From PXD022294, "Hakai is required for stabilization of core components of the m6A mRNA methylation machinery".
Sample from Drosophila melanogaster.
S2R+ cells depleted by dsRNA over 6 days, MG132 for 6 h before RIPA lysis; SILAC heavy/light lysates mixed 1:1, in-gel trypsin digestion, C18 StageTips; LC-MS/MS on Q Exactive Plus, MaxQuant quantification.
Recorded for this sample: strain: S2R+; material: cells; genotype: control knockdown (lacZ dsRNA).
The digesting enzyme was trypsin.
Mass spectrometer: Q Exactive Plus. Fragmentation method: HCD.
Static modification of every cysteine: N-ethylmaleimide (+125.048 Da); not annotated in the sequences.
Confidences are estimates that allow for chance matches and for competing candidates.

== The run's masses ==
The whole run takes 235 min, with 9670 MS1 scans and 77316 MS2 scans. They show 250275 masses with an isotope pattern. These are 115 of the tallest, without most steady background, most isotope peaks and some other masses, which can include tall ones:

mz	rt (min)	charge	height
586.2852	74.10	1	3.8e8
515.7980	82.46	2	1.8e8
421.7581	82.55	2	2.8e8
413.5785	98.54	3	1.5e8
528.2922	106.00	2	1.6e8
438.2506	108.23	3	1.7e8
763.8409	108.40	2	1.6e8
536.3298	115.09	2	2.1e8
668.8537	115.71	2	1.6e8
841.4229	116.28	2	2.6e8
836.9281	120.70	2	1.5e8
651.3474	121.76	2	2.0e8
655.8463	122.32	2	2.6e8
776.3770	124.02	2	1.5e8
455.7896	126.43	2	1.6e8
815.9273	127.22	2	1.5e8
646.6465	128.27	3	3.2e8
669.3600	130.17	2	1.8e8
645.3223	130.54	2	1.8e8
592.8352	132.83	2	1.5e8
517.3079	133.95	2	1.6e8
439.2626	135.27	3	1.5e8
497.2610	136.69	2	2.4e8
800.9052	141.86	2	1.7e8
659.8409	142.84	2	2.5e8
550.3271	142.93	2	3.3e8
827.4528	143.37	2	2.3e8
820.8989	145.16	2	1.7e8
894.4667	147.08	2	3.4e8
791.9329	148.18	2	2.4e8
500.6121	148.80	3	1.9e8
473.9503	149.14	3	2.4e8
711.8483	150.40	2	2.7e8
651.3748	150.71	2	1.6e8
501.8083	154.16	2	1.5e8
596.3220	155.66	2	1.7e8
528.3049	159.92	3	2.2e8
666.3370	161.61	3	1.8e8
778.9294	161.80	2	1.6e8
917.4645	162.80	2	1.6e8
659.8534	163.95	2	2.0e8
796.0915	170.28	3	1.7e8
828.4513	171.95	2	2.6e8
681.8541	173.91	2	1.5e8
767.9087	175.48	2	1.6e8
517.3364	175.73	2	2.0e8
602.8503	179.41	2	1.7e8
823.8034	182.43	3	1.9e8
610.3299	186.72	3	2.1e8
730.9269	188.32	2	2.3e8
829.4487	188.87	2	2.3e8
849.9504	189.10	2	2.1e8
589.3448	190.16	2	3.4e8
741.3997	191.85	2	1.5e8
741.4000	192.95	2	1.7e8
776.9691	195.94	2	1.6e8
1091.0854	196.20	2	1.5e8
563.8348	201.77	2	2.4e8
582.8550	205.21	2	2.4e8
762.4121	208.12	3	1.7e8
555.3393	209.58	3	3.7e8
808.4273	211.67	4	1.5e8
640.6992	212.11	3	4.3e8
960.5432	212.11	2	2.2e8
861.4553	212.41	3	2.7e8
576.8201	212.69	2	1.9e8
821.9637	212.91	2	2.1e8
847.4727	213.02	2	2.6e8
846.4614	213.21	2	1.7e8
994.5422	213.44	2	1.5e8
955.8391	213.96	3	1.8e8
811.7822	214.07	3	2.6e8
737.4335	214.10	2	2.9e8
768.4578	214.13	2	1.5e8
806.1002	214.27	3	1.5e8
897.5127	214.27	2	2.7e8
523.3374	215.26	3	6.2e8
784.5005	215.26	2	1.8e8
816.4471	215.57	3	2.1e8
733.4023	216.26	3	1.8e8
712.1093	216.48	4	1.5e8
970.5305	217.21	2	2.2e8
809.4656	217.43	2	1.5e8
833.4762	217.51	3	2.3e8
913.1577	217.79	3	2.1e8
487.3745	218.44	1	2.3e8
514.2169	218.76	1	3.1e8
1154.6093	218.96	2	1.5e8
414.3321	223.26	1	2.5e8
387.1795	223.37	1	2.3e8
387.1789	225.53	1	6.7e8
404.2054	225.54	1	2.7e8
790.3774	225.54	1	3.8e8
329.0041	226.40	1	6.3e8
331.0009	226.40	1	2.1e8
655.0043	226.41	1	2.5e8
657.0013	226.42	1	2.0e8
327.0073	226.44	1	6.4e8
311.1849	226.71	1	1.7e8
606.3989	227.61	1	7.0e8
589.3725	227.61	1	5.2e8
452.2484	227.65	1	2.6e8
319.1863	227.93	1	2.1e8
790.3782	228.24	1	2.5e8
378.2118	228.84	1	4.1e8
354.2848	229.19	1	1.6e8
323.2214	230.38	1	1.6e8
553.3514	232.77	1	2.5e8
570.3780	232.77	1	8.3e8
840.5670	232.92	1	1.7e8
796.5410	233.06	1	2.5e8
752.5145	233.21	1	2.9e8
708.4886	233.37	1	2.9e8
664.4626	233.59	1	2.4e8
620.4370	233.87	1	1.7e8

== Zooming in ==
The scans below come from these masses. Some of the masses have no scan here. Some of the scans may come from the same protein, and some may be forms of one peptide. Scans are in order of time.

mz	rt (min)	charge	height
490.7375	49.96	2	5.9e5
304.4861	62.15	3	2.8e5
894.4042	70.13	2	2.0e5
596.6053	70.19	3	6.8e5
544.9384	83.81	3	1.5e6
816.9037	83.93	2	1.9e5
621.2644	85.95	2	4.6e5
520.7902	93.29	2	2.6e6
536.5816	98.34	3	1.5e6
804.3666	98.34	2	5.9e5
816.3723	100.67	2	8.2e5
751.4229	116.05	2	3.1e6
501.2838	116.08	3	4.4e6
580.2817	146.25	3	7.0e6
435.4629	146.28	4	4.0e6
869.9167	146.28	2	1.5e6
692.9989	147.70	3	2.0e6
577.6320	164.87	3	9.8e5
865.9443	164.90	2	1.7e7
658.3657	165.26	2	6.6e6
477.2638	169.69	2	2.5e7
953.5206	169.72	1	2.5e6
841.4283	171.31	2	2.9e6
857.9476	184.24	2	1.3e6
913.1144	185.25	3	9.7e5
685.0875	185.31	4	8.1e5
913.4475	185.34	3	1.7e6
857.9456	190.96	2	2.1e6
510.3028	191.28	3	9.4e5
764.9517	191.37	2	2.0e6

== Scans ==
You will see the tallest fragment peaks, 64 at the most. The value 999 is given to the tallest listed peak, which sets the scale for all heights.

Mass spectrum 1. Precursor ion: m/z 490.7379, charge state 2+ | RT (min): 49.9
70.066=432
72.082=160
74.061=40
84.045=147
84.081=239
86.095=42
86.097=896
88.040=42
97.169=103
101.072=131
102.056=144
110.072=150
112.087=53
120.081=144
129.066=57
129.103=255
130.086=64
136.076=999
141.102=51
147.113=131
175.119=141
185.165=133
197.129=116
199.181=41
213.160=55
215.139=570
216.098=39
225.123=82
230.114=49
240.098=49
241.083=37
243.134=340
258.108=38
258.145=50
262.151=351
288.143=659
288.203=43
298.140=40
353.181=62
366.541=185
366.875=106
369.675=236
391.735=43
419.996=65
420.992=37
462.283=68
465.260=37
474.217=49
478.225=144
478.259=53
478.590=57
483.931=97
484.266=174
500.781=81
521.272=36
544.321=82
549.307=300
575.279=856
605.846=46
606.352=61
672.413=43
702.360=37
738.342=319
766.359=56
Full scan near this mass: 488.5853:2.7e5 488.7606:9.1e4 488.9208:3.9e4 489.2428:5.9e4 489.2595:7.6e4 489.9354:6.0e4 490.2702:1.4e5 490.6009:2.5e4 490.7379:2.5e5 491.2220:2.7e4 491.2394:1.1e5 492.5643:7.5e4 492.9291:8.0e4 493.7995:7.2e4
First choice: EIYPTDSR
Probability: 0.95
Assignments: y1 175.119, y2 262.151, y4 478.225, y5 575.279, y5++ 288.143, y6 738.342, y6++ 369.675, b2 243.134, b2-H2O 225.123, a1 102.056, a2 215.139, imm P 70.066, imm T 74.061, imm E-H2O 84.045, imm L/I 86.097, imm D 88.040, imm R-NH3 112.087, imm Y 136.076

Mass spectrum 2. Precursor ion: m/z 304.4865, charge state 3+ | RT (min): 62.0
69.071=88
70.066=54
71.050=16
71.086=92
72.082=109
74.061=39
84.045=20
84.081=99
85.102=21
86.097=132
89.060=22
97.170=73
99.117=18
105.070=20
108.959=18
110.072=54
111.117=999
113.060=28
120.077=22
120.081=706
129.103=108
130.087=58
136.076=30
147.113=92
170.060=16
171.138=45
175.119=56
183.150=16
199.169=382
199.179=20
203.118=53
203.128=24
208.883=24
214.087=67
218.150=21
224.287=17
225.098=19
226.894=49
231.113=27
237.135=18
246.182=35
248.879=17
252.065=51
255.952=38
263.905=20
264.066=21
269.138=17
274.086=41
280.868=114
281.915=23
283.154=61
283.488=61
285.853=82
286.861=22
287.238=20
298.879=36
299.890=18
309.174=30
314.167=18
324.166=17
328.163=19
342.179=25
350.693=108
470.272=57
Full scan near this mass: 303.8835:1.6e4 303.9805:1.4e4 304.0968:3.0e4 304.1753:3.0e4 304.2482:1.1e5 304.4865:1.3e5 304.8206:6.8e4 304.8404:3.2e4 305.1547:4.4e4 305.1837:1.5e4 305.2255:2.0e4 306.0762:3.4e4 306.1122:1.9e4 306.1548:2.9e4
First choice: FM[+15.9949]FSHVK
Probability: 0.90
Assignments: y1 147.113, y1++ 74.061, y2 246.182, y4 470.272, y5++ 309.174, y1-H2O 129.103, y1-NH3 130.087, b2-CH4SO 231.113, p-CH4SO+++ 283.154, int. SHV 324.166, imm V 72.082, imm K-NH3 84.081, imm H 110.072, imm F 120.081, p-CH4SO+++ M+1 283.488

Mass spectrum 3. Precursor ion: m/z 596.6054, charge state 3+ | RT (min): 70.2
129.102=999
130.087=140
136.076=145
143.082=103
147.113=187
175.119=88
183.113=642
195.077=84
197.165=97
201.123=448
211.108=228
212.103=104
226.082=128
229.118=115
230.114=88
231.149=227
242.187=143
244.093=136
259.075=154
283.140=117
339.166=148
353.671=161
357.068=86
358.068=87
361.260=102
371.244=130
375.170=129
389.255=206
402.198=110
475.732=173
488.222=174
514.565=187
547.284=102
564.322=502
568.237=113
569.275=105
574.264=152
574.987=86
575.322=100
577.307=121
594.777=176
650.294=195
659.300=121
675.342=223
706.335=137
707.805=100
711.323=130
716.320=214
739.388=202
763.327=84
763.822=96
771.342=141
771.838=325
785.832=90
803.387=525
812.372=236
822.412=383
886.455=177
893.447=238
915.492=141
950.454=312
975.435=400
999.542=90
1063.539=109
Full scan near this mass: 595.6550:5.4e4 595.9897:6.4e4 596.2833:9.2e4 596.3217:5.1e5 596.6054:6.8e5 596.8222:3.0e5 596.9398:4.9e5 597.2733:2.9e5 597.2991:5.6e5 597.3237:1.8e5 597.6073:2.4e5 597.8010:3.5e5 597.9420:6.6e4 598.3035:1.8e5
First choice: EVQNENVYTHAQCK
Probability: 0.99
Assignments: y1 147.113, y2 375.170, y4 574.264, y5 711.323, y6 812.372, y7 975.435, y7++ 488.222, y9++ 594.777, y10++ 659.300, y11++ 716.320, b2 229.118, y1-H2O 129.102, y1-NH3 130.087, y10-H2O++ 650.294, y11-NH3++ 707.805, y12-H2O++ 771.342, y12-NH3++ 771.838, b2-H2O 211.108, b3-H2O 339.166, a2 201.123, imm Y 136.076
Probable second peptide in the scan: AASAAFQESVGR, charge 2, m/z 597.30; its peaks: b2 143.082, y1 175.119, b3 230.114, y5 547.284, y6 675.342, y7 822.412, y8 893.447

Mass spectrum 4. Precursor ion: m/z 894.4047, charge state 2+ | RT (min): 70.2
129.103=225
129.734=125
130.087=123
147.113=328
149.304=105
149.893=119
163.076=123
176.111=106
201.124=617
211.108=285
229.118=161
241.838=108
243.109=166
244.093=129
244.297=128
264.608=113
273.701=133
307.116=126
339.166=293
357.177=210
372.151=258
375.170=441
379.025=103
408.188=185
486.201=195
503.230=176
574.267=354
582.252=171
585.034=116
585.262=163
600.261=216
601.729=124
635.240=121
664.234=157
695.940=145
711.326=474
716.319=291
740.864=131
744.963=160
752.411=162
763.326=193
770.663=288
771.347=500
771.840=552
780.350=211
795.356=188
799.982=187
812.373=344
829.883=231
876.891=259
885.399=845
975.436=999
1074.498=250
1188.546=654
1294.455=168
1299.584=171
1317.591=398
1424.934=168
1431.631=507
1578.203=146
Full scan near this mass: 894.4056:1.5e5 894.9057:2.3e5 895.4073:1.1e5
The same neutral mass as scan 3, in a different charge state and at about the same time. Recurring here: scan 3's b2, y1, y2, y4, y5, y6, y7 and y11++.
First choice: EVQNENVYTHAQCK
Probability: 0.99
Assignments: y1 147.113, y2 375.170, y3 503.230, y4 574.267, y5 711.326, y6 812.373, y7 975.436, y8 1074.498, y9 1188.546, y10 1317.591, y11 1431.631, y11++ 716.319, y12++ 780.350, y13++ 829.883, b2 229.118, b3 357.177, b5 600.261, y1-H2O 129.103, y1-NH3 130.087, y3-NH3 486.201, y10-H2O 1299.584, y12-H2O++ 771.347, y12-NH3++ 771.840, b2-H2O 211.108, b3-H2O 339.166, b5-H2O 582.252, a2 201.124, p-H2O++ 885.399, int. QN 243.109, int. NE 244.093, int. QNE 372.151

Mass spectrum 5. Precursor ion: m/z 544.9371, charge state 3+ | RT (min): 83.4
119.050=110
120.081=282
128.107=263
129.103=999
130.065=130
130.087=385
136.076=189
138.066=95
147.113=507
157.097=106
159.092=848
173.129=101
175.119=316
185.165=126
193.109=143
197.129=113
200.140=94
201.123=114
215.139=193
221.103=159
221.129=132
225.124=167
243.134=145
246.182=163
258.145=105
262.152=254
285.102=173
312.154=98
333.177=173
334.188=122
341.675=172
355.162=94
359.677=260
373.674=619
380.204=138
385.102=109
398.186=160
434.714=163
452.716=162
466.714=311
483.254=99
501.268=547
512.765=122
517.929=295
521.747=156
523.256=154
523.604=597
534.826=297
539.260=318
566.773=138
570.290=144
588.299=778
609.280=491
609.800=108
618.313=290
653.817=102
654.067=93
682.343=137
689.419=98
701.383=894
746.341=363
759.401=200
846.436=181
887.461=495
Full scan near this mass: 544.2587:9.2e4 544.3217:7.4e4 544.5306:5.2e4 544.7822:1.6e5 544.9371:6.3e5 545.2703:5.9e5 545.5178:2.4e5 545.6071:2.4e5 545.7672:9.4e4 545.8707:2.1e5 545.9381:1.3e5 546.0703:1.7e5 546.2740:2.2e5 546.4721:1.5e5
First choice: HM[+15.9949]IPNHWLSPAGEK
Probability: 0.99
Assignments: y1 147.113, y3 333.177, y5 501.268, y6 588.299, y7 701.383, y8 887.461, y9++ 512.765, y11++ 618.313, b2 285.102, b3 398.186, b5 609.280, b6 746.341, b6++ 373.674, b7++ 466.714, b8++ 523.256, b9++ 566.773, y1-H2O 129.103, y1-NH3 130.087, y2-H2O 258.145, y5-H2O 483.254, y6-H2O 570.290, y11-NH3++ 609.800, b2-CH4SO 221.103, b3-CH4SO 334.188, b6-CH4SO 682.343, p-CH4SO+++ 523.604, p-NH3+++ 539.260, int. LS-CO 173.129, int. LS 201.123, int. PAGE 355.162, imm W 159.092

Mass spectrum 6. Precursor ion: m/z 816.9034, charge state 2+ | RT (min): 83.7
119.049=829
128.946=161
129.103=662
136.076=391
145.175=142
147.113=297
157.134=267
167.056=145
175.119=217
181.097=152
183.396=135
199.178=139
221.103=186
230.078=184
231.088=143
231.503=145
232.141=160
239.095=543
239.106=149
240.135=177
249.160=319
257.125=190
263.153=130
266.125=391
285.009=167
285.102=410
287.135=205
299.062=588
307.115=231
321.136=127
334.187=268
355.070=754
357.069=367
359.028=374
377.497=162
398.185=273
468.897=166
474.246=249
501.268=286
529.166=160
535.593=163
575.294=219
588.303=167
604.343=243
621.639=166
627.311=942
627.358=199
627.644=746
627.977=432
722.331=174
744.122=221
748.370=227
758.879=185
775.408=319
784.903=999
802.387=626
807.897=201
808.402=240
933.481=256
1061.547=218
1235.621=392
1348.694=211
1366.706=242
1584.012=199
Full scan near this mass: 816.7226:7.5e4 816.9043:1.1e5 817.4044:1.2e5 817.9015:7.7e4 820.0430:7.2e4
Same neutral mass as scan 5, in a different charge state and at about the same time. Recurring here: that scan's b2, b3, y1, y5 and y6.
First choice: HM[+15.9949]IPNHWLSPAGEK
Probability: 0.90
Assignments: y1 147.113, y5 501.268, y6 588.303, y11 1235.621, y12 1348.694, y13++ 748.370, b2 285.102, b3 398.185, y1-H2O 129.103, b2-CH4SO 221.103, b3-CH4SO 334.187, p-CH4SO++ 784.903, p-H2O++ 807.897, p-NH3++ 808.402

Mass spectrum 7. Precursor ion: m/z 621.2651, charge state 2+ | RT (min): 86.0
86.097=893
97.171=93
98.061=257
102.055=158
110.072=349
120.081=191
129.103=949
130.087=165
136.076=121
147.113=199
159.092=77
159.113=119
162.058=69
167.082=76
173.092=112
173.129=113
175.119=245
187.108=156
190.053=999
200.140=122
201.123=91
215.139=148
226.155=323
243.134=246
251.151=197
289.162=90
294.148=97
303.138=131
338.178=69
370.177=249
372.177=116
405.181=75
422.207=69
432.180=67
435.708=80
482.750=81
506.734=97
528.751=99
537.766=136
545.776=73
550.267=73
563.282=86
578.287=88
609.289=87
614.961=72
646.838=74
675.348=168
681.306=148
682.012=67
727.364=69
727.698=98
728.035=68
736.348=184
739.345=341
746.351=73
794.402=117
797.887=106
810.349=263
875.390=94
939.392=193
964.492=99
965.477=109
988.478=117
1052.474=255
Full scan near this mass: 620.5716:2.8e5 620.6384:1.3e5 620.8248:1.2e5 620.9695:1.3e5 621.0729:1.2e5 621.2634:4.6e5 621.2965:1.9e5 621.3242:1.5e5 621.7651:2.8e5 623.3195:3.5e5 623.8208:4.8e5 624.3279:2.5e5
First choice: [+42.0106]-M[+15.9949]LEEMQQM[+15.9949]K
Probability: 0.99
Assignments: y1 147.113, y2 294.148, y3 422.207, y4 550.267, y5 681.306, y6 810.349, y7 939.392, y8 1052.474, b1 190.053, b2 303.138, b3 432.180, y1-H2O 129.103, y1-NH3 130.087, y3-NH3 405.181, y6-CH4SO 746.351, y7-CH4SO 875.390, y8-CH4SO 988.478, a1 162.058, int. LEE 372.177, imm L/I 86.097, imm E 102.055

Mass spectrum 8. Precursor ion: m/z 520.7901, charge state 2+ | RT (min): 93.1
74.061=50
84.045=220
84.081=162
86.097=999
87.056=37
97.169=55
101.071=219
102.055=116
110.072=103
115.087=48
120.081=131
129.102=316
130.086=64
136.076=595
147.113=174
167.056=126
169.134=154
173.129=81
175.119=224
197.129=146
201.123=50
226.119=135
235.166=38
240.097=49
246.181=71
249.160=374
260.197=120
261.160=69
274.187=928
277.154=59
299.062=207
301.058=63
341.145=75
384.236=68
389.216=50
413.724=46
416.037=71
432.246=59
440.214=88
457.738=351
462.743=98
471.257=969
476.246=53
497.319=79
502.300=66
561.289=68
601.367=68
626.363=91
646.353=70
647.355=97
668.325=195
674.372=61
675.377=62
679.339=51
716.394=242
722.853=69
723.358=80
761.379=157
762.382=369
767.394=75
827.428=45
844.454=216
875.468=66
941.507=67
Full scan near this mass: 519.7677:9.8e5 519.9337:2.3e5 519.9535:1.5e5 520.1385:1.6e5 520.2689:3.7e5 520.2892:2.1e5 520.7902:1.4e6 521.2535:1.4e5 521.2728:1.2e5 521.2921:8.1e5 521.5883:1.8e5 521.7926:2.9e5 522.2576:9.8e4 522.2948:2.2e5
First choice: VPQDVIDVR
Probability: 0.99
Assignments: y1 175.119, y2 274.187, y3 389.216, y4 502.300, y5 601.367, y6 716.394, y7 844.454, y8 941.507, y8++ 471.257, b2 197.129, b4 440.214, b7 767.394, y7-NH3 827.428, y7-H2O++ 413.724, y8-NH3++ 462.743, a2 169.134, int. PQ 226.119, int. PQD 341.145, int. PQDVID 668.325, imm Q-NH3 84.045, imm L/I 86.097, imm Q 101.071

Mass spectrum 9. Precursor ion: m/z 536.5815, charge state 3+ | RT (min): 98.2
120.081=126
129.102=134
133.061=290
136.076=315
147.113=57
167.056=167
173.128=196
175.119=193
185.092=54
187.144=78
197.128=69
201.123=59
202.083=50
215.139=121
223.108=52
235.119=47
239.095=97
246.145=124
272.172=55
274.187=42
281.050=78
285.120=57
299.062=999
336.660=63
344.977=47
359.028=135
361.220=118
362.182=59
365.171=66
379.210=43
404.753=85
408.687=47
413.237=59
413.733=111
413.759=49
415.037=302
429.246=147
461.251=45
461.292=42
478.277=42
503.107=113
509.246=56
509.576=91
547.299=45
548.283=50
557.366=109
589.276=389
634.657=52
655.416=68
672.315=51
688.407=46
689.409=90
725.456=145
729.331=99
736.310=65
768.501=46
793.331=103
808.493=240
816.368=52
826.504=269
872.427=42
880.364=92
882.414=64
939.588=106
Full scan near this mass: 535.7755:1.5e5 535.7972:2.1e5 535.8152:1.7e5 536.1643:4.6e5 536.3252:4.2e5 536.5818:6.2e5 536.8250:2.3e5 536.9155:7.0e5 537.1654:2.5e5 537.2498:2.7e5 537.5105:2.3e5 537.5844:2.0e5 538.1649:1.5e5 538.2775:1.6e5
First choice: QLHVSYSGM[+15.9949]CSVR
Probability: 0.99
Assignments: y1 175.119, y2 274.187, y3 361.220, y4 589.276, y5 736.310, y6 793.331, y7 880.364, b3 379.210, b4 478.277, b8 872.427, y5-CH4SO 672.315, y6-CH4SO 729.331, y7-CH4SO 816.368, b3-NH3 362.182, b4-NH3 461.251, b5-H2O 547.299, b5-NH3 548.283, imm Y 136.076

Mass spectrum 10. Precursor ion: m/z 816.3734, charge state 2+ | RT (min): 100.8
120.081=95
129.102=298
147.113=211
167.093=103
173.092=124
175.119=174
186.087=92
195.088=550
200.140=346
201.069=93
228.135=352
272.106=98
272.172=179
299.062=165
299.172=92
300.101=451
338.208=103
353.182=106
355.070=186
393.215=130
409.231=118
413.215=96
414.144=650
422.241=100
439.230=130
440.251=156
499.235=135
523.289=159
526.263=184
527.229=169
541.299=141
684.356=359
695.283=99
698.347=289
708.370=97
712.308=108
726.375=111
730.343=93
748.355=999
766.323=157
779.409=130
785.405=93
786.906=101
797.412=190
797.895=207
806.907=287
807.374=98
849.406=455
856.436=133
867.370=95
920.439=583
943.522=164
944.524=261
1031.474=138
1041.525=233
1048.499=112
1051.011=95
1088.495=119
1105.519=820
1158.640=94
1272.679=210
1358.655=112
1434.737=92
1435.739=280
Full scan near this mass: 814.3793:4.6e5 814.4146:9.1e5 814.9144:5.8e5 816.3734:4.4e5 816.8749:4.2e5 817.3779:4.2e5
First choice: ACNLGQATPEEM[+15.9949]VK
Probability: 0.99
Assignments: y1 147.113, y3 393.215, y6 748.355, y7 849.406, y8 920.439, y9 1048.499, y10 1105.519, b2 300.101, b3 414.144, b4 527.229, b6 712.308, y1-H2O 129.102, y6-CH4SO 684.356, y6-H2O 730.343, y7-CH4SO 785.405, y8-CH4SO 856.436, y9-NH3 1031.474, y10-CH4SO 1041.525, y10-NH3 1088.495, b6-NH3 695.283, b7-NH3 766.323, b8-NH3 867.370, a2 272.106, a4 499.235, p-H2O++ 807.374, int. AT 173.092, int. GQ 186.087, int. NL-CO 200.140, int. NL 228.135, int. LGQ 299.172, int. NLGQ 413.215

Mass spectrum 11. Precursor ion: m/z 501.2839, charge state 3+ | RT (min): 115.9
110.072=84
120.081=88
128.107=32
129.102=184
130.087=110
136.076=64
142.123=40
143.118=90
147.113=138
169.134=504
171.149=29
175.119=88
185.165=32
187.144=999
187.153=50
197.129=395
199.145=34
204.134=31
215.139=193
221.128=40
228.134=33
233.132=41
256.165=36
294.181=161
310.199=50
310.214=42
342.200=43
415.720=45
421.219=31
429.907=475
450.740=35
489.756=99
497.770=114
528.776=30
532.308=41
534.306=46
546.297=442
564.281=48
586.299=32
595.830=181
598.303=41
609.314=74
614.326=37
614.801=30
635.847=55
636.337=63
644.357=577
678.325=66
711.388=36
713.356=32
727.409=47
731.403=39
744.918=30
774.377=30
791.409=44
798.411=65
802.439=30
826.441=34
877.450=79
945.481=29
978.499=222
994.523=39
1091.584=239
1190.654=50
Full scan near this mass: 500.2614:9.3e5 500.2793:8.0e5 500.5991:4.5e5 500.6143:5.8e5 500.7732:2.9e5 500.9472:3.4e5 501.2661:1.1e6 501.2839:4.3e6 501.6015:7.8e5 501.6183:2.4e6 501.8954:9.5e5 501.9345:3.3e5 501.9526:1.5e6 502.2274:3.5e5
First choice: TIPVLTNSRPEFK
Probability: 0.99
Assignments: y1 147.113, y2 294.181, y7 877.450, y8 978.499, y8++ 489.756, y9 1091.584, y9++ 546.297, y10 1190.654, y10++ 595.830, y11++ 644.357, y11+++ 429.907, b2 215.139, y1-H2O 129.102, y1-NH3 130.087, y11-NH3++ 635.847, b2-H2O 197.129, a2 187.144, int. IPV 310.214, imm F 120.081

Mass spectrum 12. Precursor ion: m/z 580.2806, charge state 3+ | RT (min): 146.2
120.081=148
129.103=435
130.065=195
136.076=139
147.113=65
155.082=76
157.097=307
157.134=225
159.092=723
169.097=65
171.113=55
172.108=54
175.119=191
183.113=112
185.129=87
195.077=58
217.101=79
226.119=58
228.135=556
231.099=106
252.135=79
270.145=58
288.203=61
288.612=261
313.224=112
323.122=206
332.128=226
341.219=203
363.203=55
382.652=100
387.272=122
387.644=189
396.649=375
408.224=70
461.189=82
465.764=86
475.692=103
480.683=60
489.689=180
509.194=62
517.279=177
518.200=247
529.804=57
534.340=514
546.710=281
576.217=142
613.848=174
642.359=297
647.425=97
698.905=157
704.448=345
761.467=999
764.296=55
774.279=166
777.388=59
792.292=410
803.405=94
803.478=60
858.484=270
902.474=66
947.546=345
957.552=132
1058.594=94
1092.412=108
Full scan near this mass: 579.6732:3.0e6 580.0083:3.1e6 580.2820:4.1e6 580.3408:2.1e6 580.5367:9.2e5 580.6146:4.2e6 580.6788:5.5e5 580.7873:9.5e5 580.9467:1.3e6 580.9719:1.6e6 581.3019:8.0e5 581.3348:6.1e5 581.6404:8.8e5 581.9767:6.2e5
First choice: HGEHDSEWGGIFVIR
Probability: 0.99
Assignments: y1 175.119, y2 288.203, y3 387.272, y4 534.340, y5 647.425, y6 704.448, y7 761.467, y8 947.546, b4 461.189, b4++ 231.099, b5 576.217, b5++ 288.612, b6++ 332.128, b7 792.292, b7++ 396.649, b8++ 489.689, b9++ 518.200, b10 1092.412, b10++ 546.710, y8-NH3++ 465.764, b6-H2O++ 323.122, b7-H2O 774.279, b7-H2O++ 387.644, b8-H2O++ 480.683, b9-H2O++ 509.194, a7 764.296, int. GI 171.113, int. GGI 228.135, imm F 120.081, imm W 159.092

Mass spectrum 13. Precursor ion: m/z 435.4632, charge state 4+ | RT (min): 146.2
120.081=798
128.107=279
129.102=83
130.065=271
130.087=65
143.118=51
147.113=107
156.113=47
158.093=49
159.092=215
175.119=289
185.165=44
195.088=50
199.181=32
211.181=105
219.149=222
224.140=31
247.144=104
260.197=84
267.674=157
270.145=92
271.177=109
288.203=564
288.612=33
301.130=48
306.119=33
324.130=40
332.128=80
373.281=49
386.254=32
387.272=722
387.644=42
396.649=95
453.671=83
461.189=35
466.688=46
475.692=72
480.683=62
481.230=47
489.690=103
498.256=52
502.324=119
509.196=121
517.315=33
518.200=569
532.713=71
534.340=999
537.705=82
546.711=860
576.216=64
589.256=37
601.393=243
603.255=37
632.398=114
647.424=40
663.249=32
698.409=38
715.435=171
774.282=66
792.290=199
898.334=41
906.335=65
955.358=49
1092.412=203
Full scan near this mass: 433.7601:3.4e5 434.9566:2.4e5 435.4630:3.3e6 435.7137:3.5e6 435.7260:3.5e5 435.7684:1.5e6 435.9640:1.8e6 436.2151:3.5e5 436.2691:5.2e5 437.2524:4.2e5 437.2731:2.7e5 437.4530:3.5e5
The same neutral mass as scan 12, in a different charge state and at about the same time. The peaks in common include scan 12's b9++, b10, b10++, y1, y2, y3, y4 and y5.
First choice: HGEHDSEWGGIFVIR
Probability: 0.99
Assignments: y1 175.119, y2 288.203, y3 387.272, y4 534.340, y4++ 267.674, y5 647.424, b2 195.088, b3 324.130, b4 461.189, b5 576.216, b5++ 288.612, b6 663.249, b6++ 332.128, b7 792.290, b7++ 396.649, b8++ 489.690, b9++ 518.200, b10 1092.412, b10++ 546.711, b11++ 603.255, y1-NH3 158.093, y2-NH3 271.177, y4-NH3 517.315, b3-H2O 306.119, b7-H2O 774.282, b7-H2O++ 387.644, b8-H2O++ 480.683, b9-H2O++ 509.196, b10-H2O++ 537.705, int. FV-CO 219.149, int. FV 247.144, int. WGG 301.130, imm F 120.081, imm W 159.092

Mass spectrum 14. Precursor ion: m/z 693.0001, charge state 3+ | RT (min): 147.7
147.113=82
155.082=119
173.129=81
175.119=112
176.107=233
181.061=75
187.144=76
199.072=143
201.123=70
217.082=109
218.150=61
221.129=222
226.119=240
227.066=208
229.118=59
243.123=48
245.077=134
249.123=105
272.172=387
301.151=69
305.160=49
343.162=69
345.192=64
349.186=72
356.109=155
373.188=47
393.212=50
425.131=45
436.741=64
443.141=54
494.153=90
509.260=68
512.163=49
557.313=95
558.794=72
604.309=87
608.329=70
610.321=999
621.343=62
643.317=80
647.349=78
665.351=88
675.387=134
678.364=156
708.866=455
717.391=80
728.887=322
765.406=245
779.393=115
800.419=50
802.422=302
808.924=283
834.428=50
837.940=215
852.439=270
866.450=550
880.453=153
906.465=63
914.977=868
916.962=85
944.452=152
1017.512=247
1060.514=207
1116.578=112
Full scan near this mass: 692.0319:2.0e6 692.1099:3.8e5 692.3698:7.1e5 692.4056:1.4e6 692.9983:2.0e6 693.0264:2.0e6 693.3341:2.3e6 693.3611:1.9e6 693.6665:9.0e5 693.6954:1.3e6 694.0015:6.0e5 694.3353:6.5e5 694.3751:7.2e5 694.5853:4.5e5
First choice: EDESSLSNVVHYLNNGTAK
Probability: 0.99
Assignments: y1 147.113, y2 218.150, y6 604.309, y7 717.391, y8 880.453, y9 1017.512, y9++ 509.260, y10 1116.578, y10++ 558.794, y11++ 608.329, y12++ 665.351, y13++ 708.866, y14++ 765.406, y15++ 808.924, y16++ 852.439, y17++ 916.962, b2 245.077, y2-NH3 201.123, b2-H2O 227.066, b3-H2O 356.109, b4-H2O 443.141, a2 217.082, int. SNV 301.151

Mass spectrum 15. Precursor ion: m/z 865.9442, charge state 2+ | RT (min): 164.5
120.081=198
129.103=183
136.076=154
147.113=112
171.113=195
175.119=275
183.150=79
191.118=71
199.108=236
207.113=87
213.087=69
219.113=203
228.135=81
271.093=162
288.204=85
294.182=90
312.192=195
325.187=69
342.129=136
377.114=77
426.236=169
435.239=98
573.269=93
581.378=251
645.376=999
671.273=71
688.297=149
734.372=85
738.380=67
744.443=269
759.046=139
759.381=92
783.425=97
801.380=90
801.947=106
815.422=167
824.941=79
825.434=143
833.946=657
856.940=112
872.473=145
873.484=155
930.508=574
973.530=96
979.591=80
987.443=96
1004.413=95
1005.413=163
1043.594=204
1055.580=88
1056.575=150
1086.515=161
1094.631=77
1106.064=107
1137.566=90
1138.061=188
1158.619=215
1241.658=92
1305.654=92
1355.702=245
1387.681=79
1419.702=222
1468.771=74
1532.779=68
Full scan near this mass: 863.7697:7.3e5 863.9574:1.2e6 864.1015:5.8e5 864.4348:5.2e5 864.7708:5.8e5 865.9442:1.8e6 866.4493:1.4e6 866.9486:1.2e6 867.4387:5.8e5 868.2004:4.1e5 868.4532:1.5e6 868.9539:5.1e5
First choice: TPINM[+15.9949]DLGEVPIM[+15.9949]LR
Probability: 0.99
Assignments: y1 175.119, y2 288.204, y3 435.239, y5 645.376, y6 744.443, y7 873.484, y8 930.508, y9 1043.594, y10 1158.619, y11 1305.654, y12 1419.702, y13 1532.779, y14++ 815.422, b2 199.108, b3 312.192, b4 426.236, b5 573.269, b6 688.297, b7 801.380, b9 987.443, b10 1086.515, y5-CH4SO 581.378, y9-CH4SO 979.591, y11-CH4SO 1241.658, y12-CH4SO 1355.702, y14-CH4SO++ 783.425, b3-H2O 294.182, b6-NH3 671.273, a2 171.113, p-CH4SO++ 833.946, p-H2O++ 856.940, int. IN 228.135, int. PIN 325.187, int. NM[+15.9949]D 377.114

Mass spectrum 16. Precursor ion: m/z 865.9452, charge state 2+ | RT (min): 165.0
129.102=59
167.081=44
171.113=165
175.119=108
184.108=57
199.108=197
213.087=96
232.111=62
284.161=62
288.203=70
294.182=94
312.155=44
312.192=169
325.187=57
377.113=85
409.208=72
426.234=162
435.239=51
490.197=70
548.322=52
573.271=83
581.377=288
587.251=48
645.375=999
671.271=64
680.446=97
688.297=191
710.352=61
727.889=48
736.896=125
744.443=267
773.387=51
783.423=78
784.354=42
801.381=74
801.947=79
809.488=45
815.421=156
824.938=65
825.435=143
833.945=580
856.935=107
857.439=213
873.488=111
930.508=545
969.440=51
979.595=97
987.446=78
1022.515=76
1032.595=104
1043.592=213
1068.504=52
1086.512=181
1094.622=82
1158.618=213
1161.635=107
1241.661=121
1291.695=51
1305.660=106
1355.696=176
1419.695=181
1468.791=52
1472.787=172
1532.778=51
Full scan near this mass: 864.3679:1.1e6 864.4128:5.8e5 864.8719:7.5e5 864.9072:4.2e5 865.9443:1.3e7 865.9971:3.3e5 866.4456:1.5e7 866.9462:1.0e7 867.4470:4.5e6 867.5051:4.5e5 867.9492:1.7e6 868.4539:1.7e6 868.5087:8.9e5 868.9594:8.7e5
The same precursor as scan 15 and at about the same time. Shared peaks include scan 15's y7, y8, y9, y10, y11, y12, y13 and y14++.
First choice: TPINM[+15.9949]DLGEVPIM[+15.9949]LR
Probability: 0.99
Assignments: y1 175.119, y2 288.203, y3 435.239, y4 548.322, y5 645.375, y6 744.443, y7 873.488, y8 930.508, y9 1043.592, y10 1158.618, y11 1305.660, y12 1419.695, y12++ 710.352, y13 1532.778, y14++ 815.421, b2 199.108, b3 312.192, b4 426.234, b5 573.271, b6 688.297, b7 801.381, b9 987.446, b10 1086.512, y5-CH4SO 581.377, y6-CH4SO 680.446, y7-CH4SO 809.488, y9-CH4SO 979.595, y10-CH4SO 1094.622, y11-CH4SO 1241.661, y12-CH4SO 1355.696, y13-CH4SO 1468.791, y14-CH4SO++ 783.423, b3-H2O 294.182, b4-NH3 409.208, b6-NH3 671.271, b7-NH3 784.354, b9-H2O 969.440, b10-CH4SO 1022.515, b10-H2O 1068.504, a2 171.113, a7 773.387, p-CH4SO++ 833.945, p-H2O++ 856.935, p-NH3++ 857.439, int. PIN 325.187, int. NM[+15.9949]D 377.113, int. INM[+15.9949]D 490.197, int. PINM[+15.9949]D 587.251

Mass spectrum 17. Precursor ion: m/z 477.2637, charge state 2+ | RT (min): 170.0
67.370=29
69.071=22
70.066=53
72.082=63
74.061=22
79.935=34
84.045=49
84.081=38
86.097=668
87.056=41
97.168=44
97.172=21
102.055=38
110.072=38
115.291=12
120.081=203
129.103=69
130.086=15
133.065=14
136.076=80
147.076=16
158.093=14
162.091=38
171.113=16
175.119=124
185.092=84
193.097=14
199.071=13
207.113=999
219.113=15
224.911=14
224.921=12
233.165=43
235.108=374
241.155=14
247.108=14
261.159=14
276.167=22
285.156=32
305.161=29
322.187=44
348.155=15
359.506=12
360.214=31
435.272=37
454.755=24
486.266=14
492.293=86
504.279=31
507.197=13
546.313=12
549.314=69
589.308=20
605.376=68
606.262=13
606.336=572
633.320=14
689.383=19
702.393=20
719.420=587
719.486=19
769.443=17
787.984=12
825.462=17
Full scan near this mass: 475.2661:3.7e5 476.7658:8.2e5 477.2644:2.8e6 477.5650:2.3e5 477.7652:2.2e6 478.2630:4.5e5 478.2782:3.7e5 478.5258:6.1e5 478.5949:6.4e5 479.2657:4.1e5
First choice: SFIGNLFR
Probability: 0.99
Assignments: y1 175.119, y2 322.187, y3 435.272, y4 549.314, y5 606.336, y6 719.420, y6++ 360.214, b2 235.108, y1-NH3 158.093, y2-NH3 305.161, y5-NH3 589.308, y6-NH3 702.393, a2 207.113, int. IG 171.113, int. FI-CO 233.165, int. FI 261.159, int. IGN 285.156, imm L/I 86.097, imm N 87.056, imm F 120.081

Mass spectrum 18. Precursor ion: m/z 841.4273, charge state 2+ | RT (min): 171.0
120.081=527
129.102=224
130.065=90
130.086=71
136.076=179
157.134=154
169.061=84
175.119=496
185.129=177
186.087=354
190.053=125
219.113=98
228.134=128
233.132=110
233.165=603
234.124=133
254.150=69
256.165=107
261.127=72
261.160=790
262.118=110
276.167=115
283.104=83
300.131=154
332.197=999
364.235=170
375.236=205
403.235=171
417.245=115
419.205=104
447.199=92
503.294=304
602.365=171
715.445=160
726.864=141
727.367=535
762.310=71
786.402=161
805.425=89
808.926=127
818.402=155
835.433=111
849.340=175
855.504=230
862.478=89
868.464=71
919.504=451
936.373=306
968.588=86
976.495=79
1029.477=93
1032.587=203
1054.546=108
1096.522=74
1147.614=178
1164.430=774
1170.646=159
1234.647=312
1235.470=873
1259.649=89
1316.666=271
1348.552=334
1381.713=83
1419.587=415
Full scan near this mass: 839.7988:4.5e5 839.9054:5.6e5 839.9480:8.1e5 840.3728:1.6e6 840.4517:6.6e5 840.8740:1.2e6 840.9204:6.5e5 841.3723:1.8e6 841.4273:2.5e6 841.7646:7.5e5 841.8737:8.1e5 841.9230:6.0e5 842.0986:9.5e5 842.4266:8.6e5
First choice: GQNFSDLGM[+15.9949]LVQTVR as its M+1 isotope
Probability: 0.99
Assignments: y1 175.119, y3 375.236, y4 503.294, y5 602.365, y6 715.445, y7 862.478, y8 919.504, y9 1032.587, y10 1147.614, y11 1234.647, y12 1381.713, b2 186.087, b3 300.131, b4 447.199, y8-CH4SO 855.504, y9-CH4SO 968.588, y11-CH4SO 1170.646, b2-NH3 169.061, b3-NH3 283.104, a4 419.205, p-CH4SO++ 808.926, imm F 120.081

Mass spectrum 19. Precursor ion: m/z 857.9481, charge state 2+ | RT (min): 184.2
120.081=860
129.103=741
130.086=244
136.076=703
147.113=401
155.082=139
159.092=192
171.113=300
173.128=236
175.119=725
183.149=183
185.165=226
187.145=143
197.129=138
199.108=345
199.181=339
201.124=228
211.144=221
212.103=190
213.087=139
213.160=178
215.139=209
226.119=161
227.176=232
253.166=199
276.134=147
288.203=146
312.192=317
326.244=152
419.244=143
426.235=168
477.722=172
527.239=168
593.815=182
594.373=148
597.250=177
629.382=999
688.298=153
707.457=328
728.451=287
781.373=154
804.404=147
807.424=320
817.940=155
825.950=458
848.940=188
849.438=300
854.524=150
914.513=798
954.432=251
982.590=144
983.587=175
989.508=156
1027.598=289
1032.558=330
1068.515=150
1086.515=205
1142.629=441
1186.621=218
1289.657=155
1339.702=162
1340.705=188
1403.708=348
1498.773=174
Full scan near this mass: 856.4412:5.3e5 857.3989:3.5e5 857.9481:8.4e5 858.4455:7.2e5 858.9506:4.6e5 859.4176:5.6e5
Relative to scan 15, the neutral mass is about 15.99 Da lighter. Shared peaks include scan 15's b2, b3, b4, b6, b10, y1 and y2. Shifted by that mass: that scan's y3 to 419.244, y5 to 629.382, y6 to 728.451, y8 to 914.513, y9 to 1027.598.
First choice: TPINM[+15.9949]DLGEVPIMLR
Probability: 0.99
Assignments: y1 175.119, y2 288.203, y3 419.244, y5 629.382, y6 728.451, y8 914.513, y9 1027.598, y10 1142.629, y11 1289.657, y12 1403.708, y14++ 807.424, b2 199.108, b3 312.192, b4 426.235, b6 688.298, b10 1086.515, y12-CH4SO 1339.702, y13-H2O 1498.773, a2 171.113, p-CH4SO++ 825.950, p-H2O++ 848.940, p-NH3++ 849.438, y12-CH4SO M+1 1340.705

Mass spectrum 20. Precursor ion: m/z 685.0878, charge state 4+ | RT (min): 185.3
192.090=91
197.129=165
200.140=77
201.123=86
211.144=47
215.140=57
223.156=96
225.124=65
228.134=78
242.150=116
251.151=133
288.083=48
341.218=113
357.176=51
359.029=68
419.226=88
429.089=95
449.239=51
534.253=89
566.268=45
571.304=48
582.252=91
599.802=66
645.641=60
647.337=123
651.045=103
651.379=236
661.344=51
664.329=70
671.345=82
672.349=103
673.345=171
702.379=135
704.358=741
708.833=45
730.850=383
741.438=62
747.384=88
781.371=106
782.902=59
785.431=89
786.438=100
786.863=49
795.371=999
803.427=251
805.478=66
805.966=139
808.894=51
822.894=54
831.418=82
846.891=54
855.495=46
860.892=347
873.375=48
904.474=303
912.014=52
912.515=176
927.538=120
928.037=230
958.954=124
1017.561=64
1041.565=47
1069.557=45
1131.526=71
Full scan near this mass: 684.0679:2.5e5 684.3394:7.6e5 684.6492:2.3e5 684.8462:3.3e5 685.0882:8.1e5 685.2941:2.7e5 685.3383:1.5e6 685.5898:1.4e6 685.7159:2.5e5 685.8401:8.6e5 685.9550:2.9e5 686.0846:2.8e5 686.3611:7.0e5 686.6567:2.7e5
First choice: HLANLGGPHVDSFDEMLTVGLDNSAK
Probability: 0.99
Assignments: y4 419.226, y5 534.253, y6 647.337, y7 704.358, y8 803.427, y9 904.474, y10 1017.561, b2 251.151, b9++ 449.239, b12++ 599.802, b14++ 730.850, b15++ 795.371, b16++ 860.892, b18+++ 645.641, y2-H2O 200.140, y2-NH3 201.123, b13-H2O++ 664.329, b15-NH3++ 786.863, b18-H2O++ 958.954, a2 223.156, int. LT-H2O 197.129, int. LT 215.140, int. NL 228.134

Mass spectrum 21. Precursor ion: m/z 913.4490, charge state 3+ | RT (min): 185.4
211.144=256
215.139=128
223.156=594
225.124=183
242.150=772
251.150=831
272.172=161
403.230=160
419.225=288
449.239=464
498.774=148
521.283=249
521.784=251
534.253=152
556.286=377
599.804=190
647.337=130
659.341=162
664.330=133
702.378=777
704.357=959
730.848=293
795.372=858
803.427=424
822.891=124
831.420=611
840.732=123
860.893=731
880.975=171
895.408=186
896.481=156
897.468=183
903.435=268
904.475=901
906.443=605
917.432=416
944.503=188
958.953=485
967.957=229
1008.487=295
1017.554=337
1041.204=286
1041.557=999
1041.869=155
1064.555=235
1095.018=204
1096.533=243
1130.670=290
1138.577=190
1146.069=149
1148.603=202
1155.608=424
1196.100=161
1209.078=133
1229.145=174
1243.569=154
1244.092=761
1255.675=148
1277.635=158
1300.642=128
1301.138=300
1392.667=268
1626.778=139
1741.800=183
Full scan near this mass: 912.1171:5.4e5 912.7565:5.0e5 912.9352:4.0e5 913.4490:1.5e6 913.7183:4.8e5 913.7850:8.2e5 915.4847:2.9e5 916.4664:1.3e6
First choice: HLANLGGPHVDSFDEMLTVGLDNSAK as its M+1 isotope
Probability: 0.99
Assignments: y4 419.225, y5 534.253, y6 647.337, y7 704.357, y8 803.427, y9 904.475, y10 1017.554, y11 1148.603, y12 1277.635, y13 1392.667, y15 1626.778, y16 1741.800, y21++ 1095.018, y24++ 1244.092, y25++ 1300.642, b2 251.150, b9 897.468, b9++ 449.239, b10++ 498.774, b11++ 556.286, b12++ 599.804, b14++ 730.848, b15++ 795.372, b16++ 860.893, b17++ 917.432, b18++ 967.957, b13-H2O++ 664.330, b18-H2O++ 958.953, b19-H2O++ 1008.487, a2 223.156, int. LT 215.139, y25++ M+1 1301.138

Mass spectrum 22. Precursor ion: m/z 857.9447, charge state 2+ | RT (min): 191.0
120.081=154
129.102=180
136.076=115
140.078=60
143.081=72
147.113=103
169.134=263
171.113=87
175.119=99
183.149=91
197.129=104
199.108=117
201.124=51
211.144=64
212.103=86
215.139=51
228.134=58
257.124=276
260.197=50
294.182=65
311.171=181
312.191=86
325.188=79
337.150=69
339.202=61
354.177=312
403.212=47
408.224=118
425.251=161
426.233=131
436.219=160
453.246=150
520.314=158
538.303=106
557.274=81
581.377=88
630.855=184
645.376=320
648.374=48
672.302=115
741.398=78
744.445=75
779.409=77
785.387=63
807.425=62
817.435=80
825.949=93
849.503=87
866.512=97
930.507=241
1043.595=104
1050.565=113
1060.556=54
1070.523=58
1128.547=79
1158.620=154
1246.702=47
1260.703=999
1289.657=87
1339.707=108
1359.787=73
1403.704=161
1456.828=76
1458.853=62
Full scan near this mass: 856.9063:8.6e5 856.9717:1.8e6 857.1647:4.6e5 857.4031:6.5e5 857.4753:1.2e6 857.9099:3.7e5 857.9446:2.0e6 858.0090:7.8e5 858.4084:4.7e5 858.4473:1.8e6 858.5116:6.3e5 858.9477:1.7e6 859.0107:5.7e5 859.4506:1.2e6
The same precursor as scan 19, but 7 min later. A modification may sit on another residue here, which would move the fragments between the two sites. The peaks in common include that scan's b2, b3, b4, y1, y11, y12 and y14++.
First choice: TPINMDLGEVPIM[+15.9949]LR
Probability: 0.99
Assignments: y1 175.119, y5 645.376, y6 744.445, y8 930.507, y9 1043.595, y10 1158.620, y11 1289.657, y12 1403.704, y14++ 807.425, b2 199.108, b3 312.191, b4 426.233, b5 557.274, b6 672.302, b7 785.387, b10 1070.523, y5-CH4SO 581.377, y8-CH4SO 866.512, y12-CH4SO 1339.707, b3-H2O 294.182, b4-H2O 408.224, a2 171.113, p-CH4SO++ 825.949, int. PIN 325.188

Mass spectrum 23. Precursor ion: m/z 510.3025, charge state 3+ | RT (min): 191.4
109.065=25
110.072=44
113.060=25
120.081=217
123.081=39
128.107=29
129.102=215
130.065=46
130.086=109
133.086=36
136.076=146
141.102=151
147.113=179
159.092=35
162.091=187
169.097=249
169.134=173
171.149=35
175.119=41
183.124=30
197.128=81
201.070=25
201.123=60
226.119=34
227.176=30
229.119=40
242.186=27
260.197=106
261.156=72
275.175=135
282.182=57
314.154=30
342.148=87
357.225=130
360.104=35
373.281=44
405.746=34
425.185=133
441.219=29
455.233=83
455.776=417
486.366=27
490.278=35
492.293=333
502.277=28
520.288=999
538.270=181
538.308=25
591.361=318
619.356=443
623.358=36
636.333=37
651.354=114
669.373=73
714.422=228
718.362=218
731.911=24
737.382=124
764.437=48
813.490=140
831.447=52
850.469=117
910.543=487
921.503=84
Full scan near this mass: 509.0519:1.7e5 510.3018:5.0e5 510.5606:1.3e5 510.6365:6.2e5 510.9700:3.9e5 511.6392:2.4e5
First choice: RLSYVPVCLILK
Probability: 0.99
Assignments: y1 147.113, y2 260.197, y3 373.281, y4 486.366, y5 714.422, y6 813.490, y7 910.543, y7++ 455.776, b3 357.225, b4 520.288, b5 619.356, y1-H2O 129.102, y1-NH3 130.086, y2-H2O 242.186, b4-H2O 502.277, a4 492.293, a5 591.361, int. VP-CO 169.134, int. VP 197.128, int. LS 201.123, int. LI 227.176, int. CL-CO 314.154, int. CL 342.148, int. PVC 425.185, int. VCL 441.219, int. CLI 455.233, int. PVCL 538.270, int. PVCLI 651.354, int. PVCLIL 764.437, imm Y 136.076

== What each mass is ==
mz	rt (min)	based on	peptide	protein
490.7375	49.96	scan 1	EIYPTDSR	Polr1B
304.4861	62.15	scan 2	FM[+15.9949]FSHVK	Polr1B
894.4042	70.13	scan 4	EVQNENVYTHAQCK	Polr1B
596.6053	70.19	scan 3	EVQNENVYTHAQCK	Polr1B
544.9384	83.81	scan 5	HM[+15.9949]IPNHWLSPAGEK	Polr1B
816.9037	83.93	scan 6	HM[+15.9949]IPNHWLSPAGEK	Polr1B
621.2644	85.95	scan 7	[+42.0106]-M[+15.9949]LEEMQQM[+15.9949]K	Polr1B
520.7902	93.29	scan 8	VPQDVIDVR	Polr1B
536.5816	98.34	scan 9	QLHVSYSGM[+15.9949]CSVR	Polr1B
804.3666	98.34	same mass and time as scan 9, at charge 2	QLHVSYSGM[+15.9949]CSVR	Polr1B
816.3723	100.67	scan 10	ACNLGQATPEEM[+15.9949]VK	Polr1B
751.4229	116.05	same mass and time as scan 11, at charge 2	TIPVLTNSRPEFK	Polr1B
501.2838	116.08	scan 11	TIPVLTNSRPEFK	Polr1B
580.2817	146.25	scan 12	HGEHDSEWGGIFVIR	Polr1B
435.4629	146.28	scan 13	HGEHDSEWGGIFVIR	Polr1B
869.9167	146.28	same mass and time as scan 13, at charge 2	HGEHDSEWGGIFVIR	Polr1B
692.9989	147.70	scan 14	EDESSLSNVVHYLNNGTAK	Polr1B
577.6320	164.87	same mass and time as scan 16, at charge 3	TPINM[+15.9949]DLGEVPIM[+15.9949]LR	Polr1B
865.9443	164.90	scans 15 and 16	TPINM[+15.9949]DLGEVPIM[+15.9949]LR	Polr1B
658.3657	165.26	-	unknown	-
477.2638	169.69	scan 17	SFIGNLFR	Polr1B
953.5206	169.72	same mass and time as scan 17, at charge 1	SFIGNLFR	Polr1B
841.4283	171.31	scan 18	GQNFSDLGM[+15.9949]LVQTVR as its M+1 isotope	Polr1B
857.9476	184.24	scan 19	TPINM[+15.9949]DLGEVPIMLR	Polr1B
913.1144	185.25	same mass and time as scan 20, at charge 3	HLANLGGPHVDSFDEMLTVGLDNSAK	Polr1B
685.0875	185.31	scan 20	HLANLGGPHVDSFDEMLTVGLDNSAK	Polr1B
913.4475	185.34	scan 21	HLANLGGPHVDSFDEMLTVGLDNSAK as its M+1 isotope	Polr1B
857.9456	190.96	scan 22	TPINMDLGEVPIM[+15.9949]LR	Polr1B
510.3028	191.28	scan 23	RLSYVPVCLILK	Polr1B
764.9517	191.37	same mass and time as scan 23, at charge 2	RLSYVPVCLILK	Polr1B

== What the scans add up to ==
- Scans 1, 2, 3, 4, 5, 6, 7, 8, 9, 10, 11, 12, 13, 14, 15, 16, 17, 18, 19, 20, 21, 22 and 23: 16 peptides of DNA-directed RNA polymerase I subunit RPA2 (Polr1B, P20028). These scans cover residues 1-22, 31-70, 85-93, 96-116, 127-141, 144-172, 201-253 and 287-308 of its 1129 residues.